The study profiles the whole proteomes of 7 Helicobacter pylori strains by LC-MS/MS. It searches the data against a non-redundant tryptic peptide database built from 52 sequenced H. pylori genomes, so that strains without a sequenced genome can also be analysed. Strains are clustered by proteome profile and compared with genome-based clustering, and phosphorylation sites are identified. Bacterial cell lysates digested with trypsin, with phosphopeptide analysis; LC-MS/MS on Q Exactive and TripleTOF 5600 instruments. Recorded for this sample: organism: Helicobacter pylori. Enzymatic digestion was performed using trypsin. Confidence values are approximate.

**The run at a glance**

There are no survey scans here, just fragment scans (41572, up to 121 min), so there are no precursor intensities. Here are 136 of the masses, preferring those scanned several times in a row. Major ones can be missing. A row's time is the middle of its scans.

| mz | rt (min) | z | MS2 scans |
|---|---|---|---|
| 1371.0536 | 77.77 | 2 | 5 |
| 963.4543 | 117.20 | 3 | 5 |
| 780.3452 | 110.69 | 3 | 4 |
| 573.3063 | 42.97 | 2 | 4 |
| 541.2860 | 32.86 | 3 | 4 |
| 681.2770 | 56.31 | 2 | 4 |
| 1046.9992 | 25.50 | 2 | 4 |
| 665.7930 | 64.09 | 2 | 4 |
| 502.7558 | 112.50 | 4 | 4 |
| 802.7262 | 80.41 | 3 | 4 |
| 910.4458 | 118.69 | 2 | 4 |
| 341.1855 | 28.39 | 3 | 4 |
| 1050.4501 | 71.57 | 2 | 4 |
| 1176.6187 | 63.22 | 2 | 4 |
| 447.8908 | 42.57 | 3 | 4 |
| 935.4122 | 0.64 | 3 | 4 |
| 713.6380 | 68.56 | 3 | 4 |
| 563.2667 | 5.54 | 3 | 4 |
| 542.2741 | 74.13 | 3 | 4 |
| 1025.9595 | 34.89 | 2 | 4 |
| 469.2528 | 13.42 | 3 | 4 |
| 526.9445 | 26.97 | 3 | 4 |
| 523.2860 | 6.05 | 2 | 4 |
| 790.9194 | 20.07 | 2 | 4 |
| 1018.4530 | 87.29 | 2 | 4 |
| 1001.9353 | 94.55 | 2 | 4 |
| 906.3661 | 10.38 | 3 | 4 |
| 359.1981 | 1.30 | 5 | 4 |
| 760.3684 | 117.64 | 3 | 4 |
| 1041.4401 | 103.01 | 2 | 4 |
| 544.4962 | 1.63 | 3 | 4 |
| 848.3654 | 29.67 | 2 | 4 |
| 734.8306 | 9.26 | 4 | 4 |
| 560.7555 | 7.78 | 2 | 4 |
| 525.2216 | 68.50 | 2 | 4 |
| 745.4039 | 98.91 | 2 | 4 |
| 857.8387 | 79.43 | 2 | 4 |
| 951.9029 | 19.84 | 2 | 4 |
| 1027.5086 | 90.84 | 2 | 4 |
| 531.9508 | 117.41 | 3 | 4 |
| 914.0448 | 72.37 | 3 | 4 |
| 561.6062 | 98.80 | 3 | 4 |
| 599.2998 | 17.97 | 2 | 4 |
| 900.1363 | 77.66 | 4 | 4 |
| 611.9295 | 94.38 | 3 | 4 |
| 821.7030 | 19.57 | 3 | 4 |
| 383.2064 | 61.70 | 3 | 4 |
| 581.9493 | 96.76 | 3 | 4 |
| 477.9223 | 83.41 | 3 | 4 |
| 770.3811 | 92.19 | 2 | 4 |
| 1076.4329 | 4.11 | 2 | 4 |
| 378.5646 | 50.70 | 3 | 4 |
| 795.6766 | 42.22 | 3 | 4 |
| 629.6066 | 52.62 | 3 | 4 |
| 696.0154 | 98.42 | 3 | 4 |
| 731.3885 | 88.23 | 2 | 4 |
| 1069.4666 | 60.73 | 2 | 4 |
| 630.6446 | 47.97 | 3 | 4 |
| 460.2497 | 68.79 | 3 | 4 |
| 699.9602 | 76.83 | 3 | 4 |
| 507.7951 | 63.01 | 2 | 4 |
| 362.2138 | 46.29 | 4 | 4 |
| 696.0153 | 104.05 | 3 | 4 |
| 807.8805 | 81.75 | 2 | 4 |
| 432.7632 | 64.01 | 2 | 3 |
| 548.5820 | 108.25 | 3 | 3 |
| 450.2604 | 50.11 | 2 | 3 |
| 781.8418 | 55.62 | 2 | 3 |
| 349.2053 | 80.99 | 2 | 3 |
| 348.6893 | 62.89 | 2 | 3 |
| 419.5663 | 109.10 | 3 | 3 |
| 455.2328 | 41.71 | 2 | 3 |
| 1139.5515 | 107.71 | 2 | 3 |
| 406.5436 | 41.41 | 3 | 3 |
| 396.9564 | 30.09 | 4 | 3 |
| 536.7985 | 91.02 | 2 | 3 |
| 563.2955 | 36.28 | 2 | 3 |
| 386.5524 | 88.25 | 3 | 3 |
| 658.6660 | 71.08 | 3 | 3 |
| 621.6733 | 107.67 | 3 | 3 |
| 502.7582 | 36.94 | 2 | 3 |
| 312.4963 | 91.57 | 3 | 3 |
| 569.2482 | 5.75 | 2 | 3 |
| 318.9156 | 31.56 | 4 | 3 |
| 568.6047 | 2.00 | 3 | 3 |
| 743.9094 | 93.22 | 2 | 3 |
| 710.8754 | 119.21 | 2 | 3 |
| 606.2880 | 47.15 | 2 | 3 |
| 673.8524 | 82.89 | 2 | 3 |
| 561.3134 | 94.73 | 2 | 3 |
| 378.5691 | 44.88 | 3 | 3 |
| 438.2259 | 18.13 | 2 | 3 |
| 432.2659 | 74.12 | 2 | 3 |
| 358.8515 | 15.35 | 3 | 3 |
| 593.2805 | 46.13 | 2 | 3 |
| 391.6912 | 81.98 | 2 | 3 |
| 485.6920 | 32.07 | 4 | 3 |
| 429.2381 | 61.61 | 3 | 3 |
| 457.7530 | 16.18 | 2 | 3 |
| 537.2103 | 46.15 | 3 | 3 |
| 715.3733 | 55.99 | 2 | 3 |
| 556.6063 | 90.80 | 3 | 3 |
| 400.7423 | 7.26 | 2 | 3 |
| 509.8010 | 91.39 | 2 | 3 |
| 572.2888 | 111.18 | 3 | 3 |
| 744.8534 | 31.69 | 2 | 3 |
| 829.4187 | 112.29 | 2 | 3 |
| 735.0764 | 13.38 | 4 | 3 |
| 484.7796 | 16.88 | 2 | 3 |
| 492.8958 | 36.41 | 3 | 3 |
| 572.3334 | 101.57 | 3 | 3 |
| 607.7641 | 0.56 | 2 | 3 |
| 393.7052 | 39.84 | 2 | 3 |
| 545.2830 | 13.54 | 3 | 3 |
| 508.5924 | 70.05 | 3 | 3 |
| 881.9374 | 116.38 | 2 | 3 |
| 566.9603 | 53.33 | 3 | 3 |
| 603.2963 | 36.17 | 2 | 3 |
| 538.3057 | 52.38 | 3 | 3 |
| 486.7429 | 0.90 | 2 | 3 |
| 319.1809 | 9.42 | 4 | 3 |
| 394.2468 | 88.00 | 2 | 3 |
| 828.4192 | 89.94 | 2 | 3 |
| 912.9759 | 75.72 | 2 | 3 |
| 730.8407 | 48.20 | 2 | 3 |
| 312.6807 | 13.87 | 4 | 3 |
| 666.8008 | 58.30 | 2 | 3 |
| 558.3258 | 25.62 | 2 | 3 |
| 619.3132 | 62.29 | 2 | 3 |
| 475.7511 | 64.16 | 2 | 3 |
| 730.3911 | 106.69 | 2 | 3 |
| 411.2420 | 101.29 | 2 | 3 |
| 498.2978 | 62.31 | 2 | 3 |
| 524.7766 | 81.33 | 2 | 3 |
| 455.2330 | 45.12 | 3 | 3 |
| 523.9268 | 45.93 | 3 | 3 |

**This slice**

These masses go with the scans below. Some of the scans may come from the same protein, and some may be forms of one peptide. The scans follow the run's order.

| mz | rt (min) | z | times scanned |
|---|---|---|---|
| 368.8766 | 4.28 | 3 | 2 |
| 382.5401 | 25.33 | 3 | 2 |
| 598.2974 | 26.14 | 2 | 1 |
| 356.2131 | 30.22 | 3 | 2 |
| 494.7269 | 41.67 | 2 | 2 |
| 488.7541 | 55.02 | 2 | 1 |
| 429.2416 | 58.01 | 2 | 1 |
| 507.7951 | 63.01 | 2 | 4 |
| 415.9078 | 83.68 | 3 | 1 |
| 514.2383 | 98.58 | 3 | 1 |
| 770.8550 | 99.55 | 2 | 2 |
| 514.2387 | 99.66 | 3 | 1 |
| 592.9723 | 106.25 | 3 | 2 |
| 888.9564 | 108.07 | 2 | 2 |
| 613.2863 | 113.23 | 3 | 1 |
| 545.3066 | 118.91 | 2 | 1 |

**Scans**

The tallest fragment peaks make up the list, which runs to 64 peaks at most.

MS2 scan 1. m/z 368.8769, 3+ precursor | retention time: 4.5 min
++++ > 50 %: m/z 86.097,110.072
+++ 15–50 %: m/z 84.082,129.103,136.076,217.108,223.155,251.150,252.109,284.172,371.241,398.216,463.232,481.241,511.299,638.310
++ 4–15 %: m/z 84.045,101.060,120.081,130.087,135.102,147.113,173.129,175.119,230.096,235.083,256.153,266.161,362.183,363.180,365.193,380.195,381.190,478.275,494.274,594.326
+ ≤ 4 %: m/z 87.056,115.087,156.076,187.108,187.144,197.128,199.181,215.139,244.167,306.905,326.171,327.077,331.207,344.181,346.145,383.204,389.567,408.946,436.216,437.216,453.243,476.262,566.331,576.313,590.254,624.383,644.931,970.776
Fragment assignments: 147.11 y1, 284.17 y2, 398.22 y3, 511.30 y4, 256.15 y4^2, 624.38 y5, 251.15 b2, 380.20 b3, 481.24 b4, 594.33 b5, 129.10 y1-18, 130.09 y1-17, 266.16 y2-18, 381.19 y3-17, 494.27 y4-17, 362.18 b3-18, 463.23 b4-18, 576.31 b5-18, 223.16 a2, 453.24 a4, 566.33 a5, 187.14 internal TL-28, 197.13 internal TL-18, 215.14 internal TL, 252.11 internal NH, 326.17 internal LET-18, 344.18 internal LET, 365.19 internal LNH, 478.28 internal LLNH, 84.05 immonium E-18, 84.08 immonium K-17, 86.10 immonium L/I, 87.06 immonium N, 110.07 immonium H
Peptide call: HLETLLNHK
Estimated confidence: 0.99
Lower-ranked matches: none
Source protein: Radical SAM protein (F7218_01780, A0A7K1NYW8) (or a close relative)

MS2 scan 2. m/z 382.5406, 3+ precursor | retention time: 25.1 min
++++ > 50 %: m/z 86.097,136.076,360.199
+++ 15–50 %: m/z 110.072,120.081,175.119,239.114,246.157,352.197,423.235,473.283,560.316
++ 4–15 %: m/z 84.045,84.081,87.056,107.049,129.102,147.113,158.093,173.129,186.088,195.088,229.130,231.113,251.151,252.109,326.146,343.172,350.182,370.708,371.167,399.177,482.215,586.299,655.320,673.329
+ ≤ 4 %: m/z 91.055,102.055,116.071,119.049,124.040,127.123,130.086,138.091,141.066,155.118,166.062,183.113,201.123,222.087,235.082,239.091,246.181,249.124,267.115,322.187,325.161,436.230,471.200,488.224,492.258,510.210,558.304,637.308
Fragment assignments: 175.12 y1, 246.16 y2, 360.20 y3, 473.28 y4, 560.32 y5, 239.11 b2, 352.20 b3, 423.24 b4, 586.30 b5, 673.33 b6, 158.09 y1-17, 229.13 y2-17, 343.17 y3-17, 655.32 b6-18, 558.30 a5, 173.13 internal SI-28, 183.11 internal SI-18, 186.09 internal NA, 201.12 internal SI, 251.15 internal HL, 322.19 internal HLA, 86.10 immonium L/I, 87.06 immonium N, 110.07 immonium H, 136.08 immonium Y
Peptide call: THLAYSINAR
Estimated confidence: 0.99
Lower-ranked matches: none
Source protein: Flavin-dependent thymidylate synthase (thyX, O26061)

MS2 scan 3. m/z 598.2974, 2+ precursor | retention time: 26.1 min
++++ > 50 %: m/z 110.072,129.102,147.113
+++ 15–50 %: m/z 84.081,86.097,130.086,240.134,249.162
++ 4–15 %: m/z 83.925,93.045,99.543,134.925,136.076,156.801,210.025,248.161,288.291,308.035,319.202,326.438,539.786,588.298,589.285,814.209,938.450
Fragment assignments: no assignments
Peptide call: unidentified

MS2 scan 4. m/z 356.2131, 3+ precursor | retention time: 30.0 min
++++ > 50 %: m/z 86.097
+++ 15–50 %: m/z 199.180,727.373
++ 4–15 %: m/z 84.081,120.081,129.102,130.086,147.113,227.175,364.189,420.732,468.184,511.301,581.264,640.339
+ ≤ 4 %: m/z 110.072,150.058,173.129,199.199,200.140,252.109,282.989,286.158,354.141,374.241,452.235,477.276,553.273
Fragment assignments: 147.11 y1, 374.24 y3, 511.30 y4, 640.34 y5, 727.37 y6, 364.19 y6^2, 420.73 y7^2, 477.28 y8^2, 227.18 b2, 129.10 y1-18, 130.09 y1-17, 199.18 a2, 252.11 internal HN, 354.14 internal SEH, 468.18 internal SEHN, 84.08 immonium K-17, 86.10 immonium L/I, 110.07 immonium H
Peptide call: ILLSEHNIK
Estimated confidence: 0.99
Lower-ranked matches: none
Source protein: Flavin-dependent thymidylate synthase (thyX, O26061)

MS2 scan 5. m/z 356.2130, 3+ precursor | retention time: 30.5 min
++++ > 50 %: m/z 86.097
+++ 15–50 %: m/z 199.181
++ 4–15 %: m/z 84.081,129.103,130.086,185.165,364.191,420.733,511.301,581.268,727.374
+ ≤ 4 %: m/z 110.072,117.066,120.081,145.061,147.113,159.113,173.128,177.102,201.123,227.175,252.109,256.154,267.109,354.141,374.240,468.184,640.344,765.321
Same precursor as scan 4. Shared peaks include that scan's b2, y1, y3, y4, y5, y6, y6^2 and y7^2.
Fragment assignments: 147.11 y1, 374.24 y3, 511.30 y4, 256.15 y4^2, 640.34 y5, 727.37 y6, 364.19 y6^2, 420.73 y7^2, 227.18 b2, 129.10 y1-18, 130.09 y1-17, 199.18 a2, 173.13 internal LS-28, 201.12 internal LS, 252.11 internal HN, 267.11 internal EH, 354.14 internal SEH, 468.18 internal SEHN, 84.08 immonium K-17, 86.10 immonium L/I, 110.07 immonium H
Peptide call: ILLSEHNIK
Estimated confidence: 0.99
Lower-ranked matches: none
Source protein: Flavin-dependent thymidylate synthase (thyX, O26061)

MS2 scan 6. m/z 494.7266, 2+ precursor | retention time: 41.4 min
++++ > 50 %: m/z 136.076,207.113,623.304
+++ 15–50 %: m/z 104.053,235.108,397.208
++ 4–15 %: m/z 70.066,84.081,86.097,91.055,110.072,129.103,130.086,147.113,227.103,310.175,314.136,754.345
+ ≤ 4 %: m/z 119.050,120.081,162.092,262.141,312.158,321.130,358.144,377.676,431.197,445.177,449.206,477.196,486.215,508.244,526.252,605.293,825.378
Fragment assignments: 147.11 y1, 310.18 y2, 397.21 y3, 526.25 y4, 623.30 y5, 312.16 y5^2, 754.35 y6, 377.68 y6^2, 825.38 y7, 235.11 b2, 129.10 y1-18, 130.09 y1-17, 508.24 y4-18, 605.29 y5-18, 207.11 a2, 486.22 parent-17^2, 227.10 internal PE, 314.14 internal PES, 358.14 internal MPE, 445.18 internal MPES, 477.20 internal PESY, 70.07 immonium P, 84.08 immonium K-17, 104.05 immonium M, 136.08 immonium Y
Peptide call: YAMPESYK
Estimated confidence: 0.99
Lower-ranked matches: none
Source protein: Flavin-dependent thymidylate synthase (thyX, O26061)

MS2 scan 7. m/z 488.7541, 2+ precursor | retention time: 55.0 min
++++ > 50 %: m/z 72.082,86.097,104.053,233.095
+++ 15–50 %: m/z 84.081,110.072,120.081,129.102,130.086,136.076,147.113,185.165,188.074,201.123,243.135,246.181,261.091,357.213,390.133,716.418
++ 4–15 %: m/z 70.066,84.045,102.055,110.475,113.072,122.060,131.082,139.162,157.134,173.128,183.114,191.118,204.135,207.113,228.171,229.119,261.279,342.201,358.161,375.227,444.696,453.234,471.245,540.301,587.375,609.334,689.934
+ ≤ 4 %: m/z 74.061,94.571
Fragment assignments: 147.11 y1, 246.18 y2, 375.23 y3, 587.38 y5, 716.42 y6, 261.09 b2, 390.13 b3, 129.10 y1-18, 130.09 y1-17, 228.17 y2-18, 357.21 y3-18, 233.10 a2, 201.12 internal EV-28, 229.12 internal EV, 243.14 internal IE, 342.20 internal EVI, 358.16 internal EEV, 471.25 internal EEVI, 72.08 immonium V, 84.05 immonium E-18, 84.08 immonium K-17, 86.10 immonium L/I, 102.06 immonium E, 104.05 immonium M
Peptide call: MEEVIEVK
Estimated confidence: 0.99
Lower-ranked matches: none
Source protein: Radical SAM protein (F7218_01780, A0A7K1NYW8)

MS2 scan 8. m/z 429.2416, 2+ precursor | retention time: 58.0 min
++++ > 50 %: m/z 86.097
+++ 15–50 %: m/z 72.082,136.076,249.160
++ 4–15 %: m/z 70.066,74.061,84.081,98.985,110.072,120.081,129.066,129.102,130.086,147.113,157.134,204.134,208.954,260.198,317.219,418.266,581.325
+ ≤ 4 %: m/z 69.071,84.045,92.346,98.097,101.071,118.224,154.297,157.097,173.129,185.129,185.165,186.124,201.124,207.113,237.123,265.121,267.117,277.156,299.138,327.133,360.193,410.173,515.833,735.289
Fragment assignments: 147.11 y1, 204.13 y2, 317.22 y3, 418.27 y4, 581.33 y5, 277.16 b2, 129.10 y1-18, 130.09 y1-17, 186.12 y2-18, 201.12 y4-17^2, 249.16 a2, 237.12 internal YT-28, 265.12 internal YT, 299.14 internal YY-28, 327.13 internal YY, 74.06 immonium T, 84.08 immonium K-17, 86.10 immonium L/I, 136.08 immonium Y
Peptide call: IYYTLGK
Estimated confidence: 0.99
Lower-ranked matches: none
Source protein: Chorismate dehydratase (mqnA, A0A1Q9J9N7)

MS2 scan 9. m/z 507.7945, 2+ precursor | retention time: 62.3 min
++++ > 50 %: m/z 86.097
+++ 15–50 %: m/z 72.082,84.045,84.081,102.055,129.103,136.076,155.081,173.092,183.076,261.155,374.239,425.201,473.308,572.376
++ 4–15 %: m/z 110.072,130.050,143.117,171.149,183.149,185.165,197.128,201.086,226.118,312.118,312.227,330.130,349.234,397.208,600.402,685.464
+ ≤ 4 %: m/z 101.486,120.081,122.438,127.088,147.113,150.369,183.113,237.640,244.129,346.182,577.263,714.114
Fragment assignments: 147.11 y1, 261.16 y2, 374.24 y3, 473.31 y4, 572.38 y5, 685.46 y6, 201.09 b2, 330.13 b3, 129.10 y1-18, 244.13 y2-17, 183.08 b2-18, 312.12 b3-18, 425.20 b4-18, 102.06 a1, 173.09 a2, 312.23 internal IVV, 72.08 immonium V, 84.05 immonium E-18, 84.08 immonium K-17, 86.10 immonium L/I
Peptide call: EAEIVVLNK
Estimated confidence: 0.99
Lower-ranked matches: none
Source protein: a variant or close relative of Hydroxyacid dehydrogenase (BIZ48_07240, A0A1Q9JC17)

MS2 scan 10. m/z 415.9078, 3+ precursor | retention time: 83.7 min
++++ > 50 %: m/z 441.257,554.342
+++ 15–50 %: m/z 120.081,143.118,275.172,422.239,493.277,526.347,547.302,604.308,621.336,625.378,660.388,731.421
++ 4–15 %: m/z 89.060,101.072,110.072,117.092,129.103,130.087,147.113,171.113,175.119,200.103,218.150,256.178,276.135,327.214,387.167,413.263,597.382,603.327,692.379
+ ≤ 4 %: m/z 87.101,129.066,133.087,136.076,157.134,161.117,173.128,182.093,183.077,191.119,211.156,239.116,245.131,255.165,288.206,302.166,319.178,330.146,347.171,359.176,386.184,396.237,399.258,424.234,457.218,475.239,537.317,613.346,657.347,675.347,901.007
Fragment assignments: 147.11 y1, 218.15 y2, 275.17 y3, 422.24 y4, 493.28 y5, 621.34 y6, 692.38 y7, 256.18 b2, 327.21 b3, 441.26 b4, 554.34 b5, 625.38 b6, 129.10 y1-18, 130.09 y1-17, 604.31 y6-17, 675.35 y7-17, 120.08 b2-17^2, 424.23 b4-17, 537.32 b5-17, 413.26 a4, 526.35 a5, 597.38 a6, 129.07 internal GA, 143.12 internal VA-28, 171.11 internal VA, 200.10 internal AQ, 276.14 internal AFG, 347.17 internal QAF, 101.07 immonium Q
Peptide call: RVANLAQAFGAK
Estimated confidence: 0.99
Lower-ranked matches: none
Source protein: Hydroxyacid dehydrogenase (BIZ48_07240, A0A1Q9JC17)

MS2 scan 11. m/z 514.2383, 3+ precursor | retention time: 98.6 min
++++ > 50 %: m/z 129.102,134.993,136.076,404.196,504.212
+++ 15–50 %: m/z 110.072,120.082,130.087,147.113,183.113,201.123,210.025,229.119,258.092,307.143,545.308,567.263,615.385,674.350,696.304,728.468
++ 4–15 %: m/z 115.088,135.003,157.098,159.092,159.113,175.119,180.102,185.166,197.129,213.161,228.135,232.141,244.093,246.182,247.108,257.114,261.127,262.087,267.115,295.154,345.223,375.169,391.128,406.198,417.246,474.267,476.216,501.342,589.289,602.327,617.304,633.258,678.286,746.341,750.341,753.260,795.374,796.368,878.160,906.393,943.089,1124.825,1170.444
Fragment assignments: 147.11 y1, 307.14 y2, 404.20 y3, 567.26 y4, 696.30 y5, 795.37 y6, 261.13 b2, 375.17 b3, 504.21 b4, 617.30 b5, 746.34 b6, 129.10 y1-18, 130.09 y1-17, 678.29 y5-18, 906.39 y7-18, 197.13 b2-64, 476.22 a4, 391.13 internal M[+15.9949]NE, 136.08 immonium Y
Peptide call: IM[+15.9949]NEIEVEYPC[+57.0215]K
Estimated confidence: 0.99
Lower-ranked matches: none
Source protein: Biotin carboxyl carrier protein of acetyl-CoA carboxylase (accB, A0A4Y4XBF6)

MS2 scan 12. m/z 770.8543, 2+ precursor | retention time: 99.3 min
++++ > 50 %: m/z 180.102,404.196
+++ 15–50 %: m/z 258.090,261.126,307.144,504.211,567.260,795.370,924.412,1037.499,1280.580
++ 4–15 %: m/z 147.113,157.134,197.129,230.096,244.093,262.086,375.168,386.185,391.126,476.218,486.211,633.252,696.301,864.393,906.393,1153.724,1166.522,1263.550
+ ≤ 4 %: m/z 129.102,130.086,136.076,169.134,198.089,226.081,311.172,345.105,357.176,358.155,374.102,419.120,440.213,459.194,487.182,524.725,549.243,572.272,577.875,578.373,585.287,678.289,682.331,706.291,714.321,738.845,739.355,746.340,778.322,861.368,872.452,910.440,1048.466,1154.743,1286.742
Same neutral mass as scan 11, in a different charge state. The peaks in common include scan 11's b4, b6, y1, y2, y3, y4, y5 and y6.
Fragment assignments: 147.11 y1, 307.14 y2, 404.20 y3, 567.26 y4, 696.30 y5, 795.37 y6, 924.41 y7, 1037.50 y8, 1280.58 y10, 714.32 y11^2, 261.13 b2, 375.17 b3, 504.21 b4, 746.34 b6, 129.10 y1-18, 130.09 y1-17, 386.19 y3-18, 678.29 y5-18, 906.39 y7-18, 1263.55 y10-17, 197.13 b2-64, 311.17 b3-64, 440.21 b4-64, 487.18 b4-17, 476.22 a4, 226.08 internal NE-18, 230.10 internal PC[+57.0215]-28, 244.09 internal NE, 258.09 internal PC[+57.0215], 262.09 internal M[+15.9949]N, 357.18 internal NEI, 391.13 internal M[+15.9949]NE, 136.08 immonium Y
Peptide call: IM[+15.9949]NEIEVEYPC[+57.0215]K
Estimated confidence: 0.99
Lower-ranked matches: none
Source protein: Biotin carboxyl carrier protein of acetyl-CoA carboxylase (accB, A0A4Y4XBF6)

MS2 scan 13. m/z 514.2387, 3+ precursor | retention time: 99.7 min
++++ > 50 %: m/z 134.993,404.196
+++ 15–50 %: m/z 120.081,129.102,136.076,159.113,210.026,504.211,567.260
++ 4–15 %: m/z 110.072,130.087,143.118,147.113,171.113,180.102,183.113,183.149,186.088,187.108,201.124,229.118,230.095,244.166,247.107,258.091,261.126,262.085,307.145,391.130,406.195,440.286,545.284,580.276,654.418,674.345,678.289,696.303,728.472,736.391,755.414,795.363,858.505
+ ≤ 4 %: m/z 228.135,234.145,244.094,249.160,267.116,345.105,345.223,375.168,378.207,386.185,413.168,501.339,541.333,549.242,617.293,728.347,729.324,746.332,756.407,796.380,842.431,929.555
Same neutral mass as scan 12, in a different charge state and at about the same time. The peaks in common include scan 12's b4, b6, y1, y2, y3, y4, y5 and y6.
Fragment assignments: 147.11 y1, 307.15 y2, 404.20 y3, 567.26 y4, 696.30 y5, 795.36 y6, 261.13 b2, 375.17 b3, 504.21 b4, 617.29 b5, 746.33 b6, 129.10 y1-18, 130.09 y1-17, 386.19 y3-18, 678.29 y5-18, 729.32 b6-17, 391.13 internal M[+15.9949]NE, 136.08 immonium Y
Peptide call: IM[+15.9949]NEIEVEYPC[+57.0215]K
Estimated confidence: 0.99
Lower-ranked matches: none
Source protein: Biotin carboxyl carrier protein of acetyl-CoA carboxylase (accB, A0A4Y4XBF6)
Looks chimeric with: VAGFITPVPK (2+), giving 171.11 b2, 228.14 b3, 244.17 y2, 440.29 y4, 541.33 y5, 654.42 y6, 858.51 y8

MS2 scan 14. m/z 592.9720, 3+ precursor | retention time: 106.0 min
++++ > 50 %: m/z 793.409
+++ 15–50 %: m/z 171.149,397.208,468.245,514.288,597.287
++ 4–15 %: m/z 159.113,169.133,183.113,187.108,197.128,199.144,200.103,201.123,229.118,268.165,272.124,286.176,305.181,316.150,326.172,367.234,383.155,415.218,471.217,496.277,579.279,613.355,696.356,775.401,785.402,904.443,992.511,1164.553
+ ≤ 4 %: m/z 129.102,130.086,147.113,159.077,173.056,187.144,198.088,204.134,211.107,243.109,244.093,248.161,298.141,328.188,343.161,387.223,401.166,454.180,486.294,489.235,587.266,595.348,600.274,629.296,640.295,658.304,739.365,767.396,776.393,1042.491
Fragment assignments: 147.11 y1, 248.16 y2, 305.18 y3, 468.25 y4, 597.29 y5, 696.36 y6, 793.41 y7, 397.21 y7^2, 992.51 y9, 1164.55 y11, 199.14 b2, 286.18 b3, 514.29 b5, 613.36 b6, 785.40 b8, 129.10 y1-18, 130.09 y1-17, 579.28 y5-18, 775.40 y7-18, 904.44 y8-17, 268.17 b3-18, 367.23 b4-18, 496.28 b5-18, 595.35 b6-18, 767.40 b8-18, 171.15 a2, 486.29 a5, 159.08 internal GT, 159.11 internal VS-28, 169.13 internal PV-28, 173.06 internal GD, 187.11 internal VS, 197.13 internal PV, 200.10 internal AQ, 201.12 internal VE-28, 211.11 internal VE-18, 229.12 internal VE, 244.09 internal GDA, 272.12 internal VGD, 298.14 internal SVE-18, 316.15 internal SVE, 326.17 internal PVE, 328.19 internal VEV, 343.16 internal VGDA, 401.17 internal EVGD, 415.22 internal VSVE, 489.24 internal PVEY
Peptide call: VVSVEVGDAQPVEYGTK
Estimated confidence: 0.99
Lower-ranked matches: none
Source protein: Biotin carboxyl carrier protein of acetyl-CoA carboxylase (accB, A0A4Y4XBF6)

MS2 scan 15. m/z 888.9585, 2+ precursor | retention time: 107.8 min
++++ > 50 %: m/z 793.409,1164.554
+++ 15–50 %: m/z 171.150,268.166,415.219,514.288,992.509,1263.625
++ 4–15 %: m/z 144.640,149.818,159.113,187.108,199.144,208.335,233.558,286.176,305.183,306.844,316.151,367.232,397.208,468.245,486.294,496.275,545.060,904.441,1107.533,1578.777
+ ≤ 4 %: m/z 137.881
Same neutral mass as scan 14, at another charge, but 2 min later. The peaks in common include scan 14's b2, b3, b5, y3, y4, y7, y9 and y11.
Fragment assignments: 305.18 y3, 468.25 y4, 793.41 y7, 992.51 y9, 1107.53 y10, 1164.55 y11, 1263.63 y12, 1578.78 y15, 199.14 b2, 286.18 b3, 514.29 b5, 904.44 y8-17, 268.17 b3-18, 367.23 b4-18, 496.28 b5-18, 171.15 a2, 486.29 a5, 159.11 internal VS-28, 187.11 internal VS, 316.15 internal SVE, 415.22 internal VSVE
Peptide call: VVSVEVGDAQPVEYGTK
Estimated confidence: 0.99
Lower-ranked matches: none
Source protein: Biotin carboxyl carrier protein of acetyl-CoA carboxylase (accB, A0A4Y4XBF6)

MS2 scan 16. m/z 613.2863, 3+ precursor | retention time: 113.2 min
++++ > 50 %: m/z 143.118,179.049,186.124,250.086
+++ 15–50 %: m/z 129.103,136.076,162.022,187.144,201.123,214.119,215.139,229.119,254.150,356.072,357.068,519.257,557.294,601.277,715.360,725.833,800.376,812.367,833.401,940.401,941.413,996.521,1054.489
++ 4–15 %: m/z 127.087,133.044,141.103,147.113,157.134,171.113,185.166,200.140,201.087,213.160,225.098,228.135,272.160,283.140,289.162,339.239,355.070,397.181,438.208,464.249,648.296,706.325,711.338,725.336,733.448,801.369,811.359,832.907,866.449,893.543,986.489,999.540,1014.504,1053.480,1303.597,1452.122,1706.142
Fragment assignments: 179.05 y1, 250.09 y2, 601.28 y5, 800.38 y7, 1303.60 y12, 214.12 b2, 283.14 b3-18, 186.12 a2, 438.21 internal AQHT, 133.04 immonium C(cam), 136.08 immonium Y
Peptide call: NVSAYSTESVAQHTLAC[+57.0215]
Estimated confidence: 0.90
Lower-ranked matches: none
Source protein: Hydroxyacid dehydrogenase (BIZ48_07240, A0A1Q9JC17)

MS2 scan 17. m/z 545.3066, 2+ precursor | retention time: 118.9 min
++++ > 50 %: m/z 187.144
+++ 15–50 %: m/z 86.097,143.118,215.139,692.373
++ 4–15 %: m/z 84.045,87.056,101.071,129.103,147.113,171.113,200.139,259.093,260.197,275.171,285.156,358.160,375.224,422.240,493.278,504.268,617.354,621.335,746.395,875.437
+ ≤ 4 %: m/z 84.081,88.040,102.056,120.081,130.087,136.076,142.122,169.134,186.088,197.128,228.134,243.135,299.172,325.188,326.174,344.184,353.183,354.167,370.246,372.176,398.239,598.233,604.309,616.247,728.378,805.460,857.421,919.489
Compared with scan 10, this peptide measures about 156.10 Da lighter. Recurring here: that scan's y1, y3, y4, y5, y6 and y7. Moved by the same mass: scan 10's b3 to 171.11 (b2 here), b4 to 285.16 (b3 here), b5 to 398.24 (b4 here).
Fragment assignments: 147.11 y1, 275.17 y3, 422.24 y4, 493.28 y5, 621.34 y6, 692.37 y7, 805.46 y8, 171.11 b2, 285.16 b3, 398.24 b4, 129.10 y1-18, 130.09 y1-17, 200.14 y2-18, 604.31 y6-17, 143.12 a2, 370.25 a4, 299.17 internal ANL, 84.05 immonium Q-17, 84.08 immonium K-17, 86.10 immonium L/I, 87.06 immonium N, 101.07 immonium Q, 120.08 immonium F
Peptide call: VANLAQAFGAK
Estimated confidence: 0.99
Lower-ranked matches: none
Source protein: Hydroxyacid dehydrogenase (BIZ48_07240, A0A1Q9JC17)
Looks chimeric with: TLEEIEDLK (2+), giving 215.14 b2, 260.20 y2, 344.18 b3, 375.22 y3, 504.27 y4, 617.35 y5, 746.40 y6, 875.44 y7

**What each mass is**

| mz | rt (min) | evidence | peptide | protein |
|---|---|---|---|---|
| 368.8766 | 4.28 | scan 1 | HLETLLNHK | Radical SAM protein (A0A7K1NYW8) (or a close relative) |
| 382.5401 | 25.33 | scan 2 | THLAYSINAR | thyX |
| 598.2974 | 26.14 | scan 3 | unassigned | - |
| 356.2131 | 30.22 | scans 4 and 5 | ILLSEHNIK | thyX |
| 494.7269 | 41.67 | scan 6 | YAMPESYK | thyX |
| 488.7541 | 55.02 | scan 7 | MEEVIEVK | Radical SAM protein (A0A7K1NYW8) |
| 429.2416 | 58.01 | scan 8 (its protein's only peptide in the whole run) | IYYTLGK | mqnA (rests on one peptide) |
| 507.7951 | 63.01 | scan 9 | EAEIVVLNK | a variant or close relative of Hydroxyacid dehydrogenase (A0A1Q9JC17) |
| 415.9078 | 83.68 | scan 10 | RVANLAQAFGAK | Hydroxyacid dehydrogenase (A0A1Q9JC17) |
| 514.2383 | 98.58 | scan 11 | IM[+15.9949]NEIEVEYPC[+57.0215]K | accB |
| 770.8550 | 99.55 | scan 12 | IM[+15.9949]NEIEVEYPC[+57.0215]K | accB |
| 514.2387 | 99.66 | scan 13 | IM[+15.9949]NEIEVEYPC[+57.0215]K | accB |
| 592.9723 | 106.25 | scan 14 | VVSVEVGDAQPVEYGTK | accB |
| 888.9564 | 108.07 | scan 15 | VVSVEVGDAQPVEYGTK | accB |
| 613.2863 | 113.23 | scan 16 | NVSAYSTESVAQHTLAC[+57.0215] | Hydroxyacid dehydrogenase (A0A1Q9JC17) |
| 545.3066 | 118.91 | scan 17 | VANLAQAFGAK | Hydroxyacid dehydrogenase (A0A1Q9JC17) |

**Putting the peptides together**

- Scans 1 and 7: 2 peptides of Radical SAM protein (F7218_01780, A0A7K1NYW8). These scans cover residues 51-58 and 284-292 of its 308 residues. 1 of the peptides could also come from a close relative.
- Scans 2, 4, 5 and 6: 3 peptides of Flavin-dependent thymidylate synthase (thyX, O26061). These scans cover residues 134-142 and 148-165 of its 208 residues.
- Scans 9, 10, 16 and 17: 4 peptides of Hydroxyacid dehydrogenase (BIZ48_07240, A0A1Q9JC17) or of its close relatives.
- Scans 11, 12, 13, 14 and 15: 2 peptides of Biotin carboxyl carrier protein of acetyl-CoA carboxylase (accB, A0A4Y4XBF6). These scans cover residues 126-154 of its 161 residues.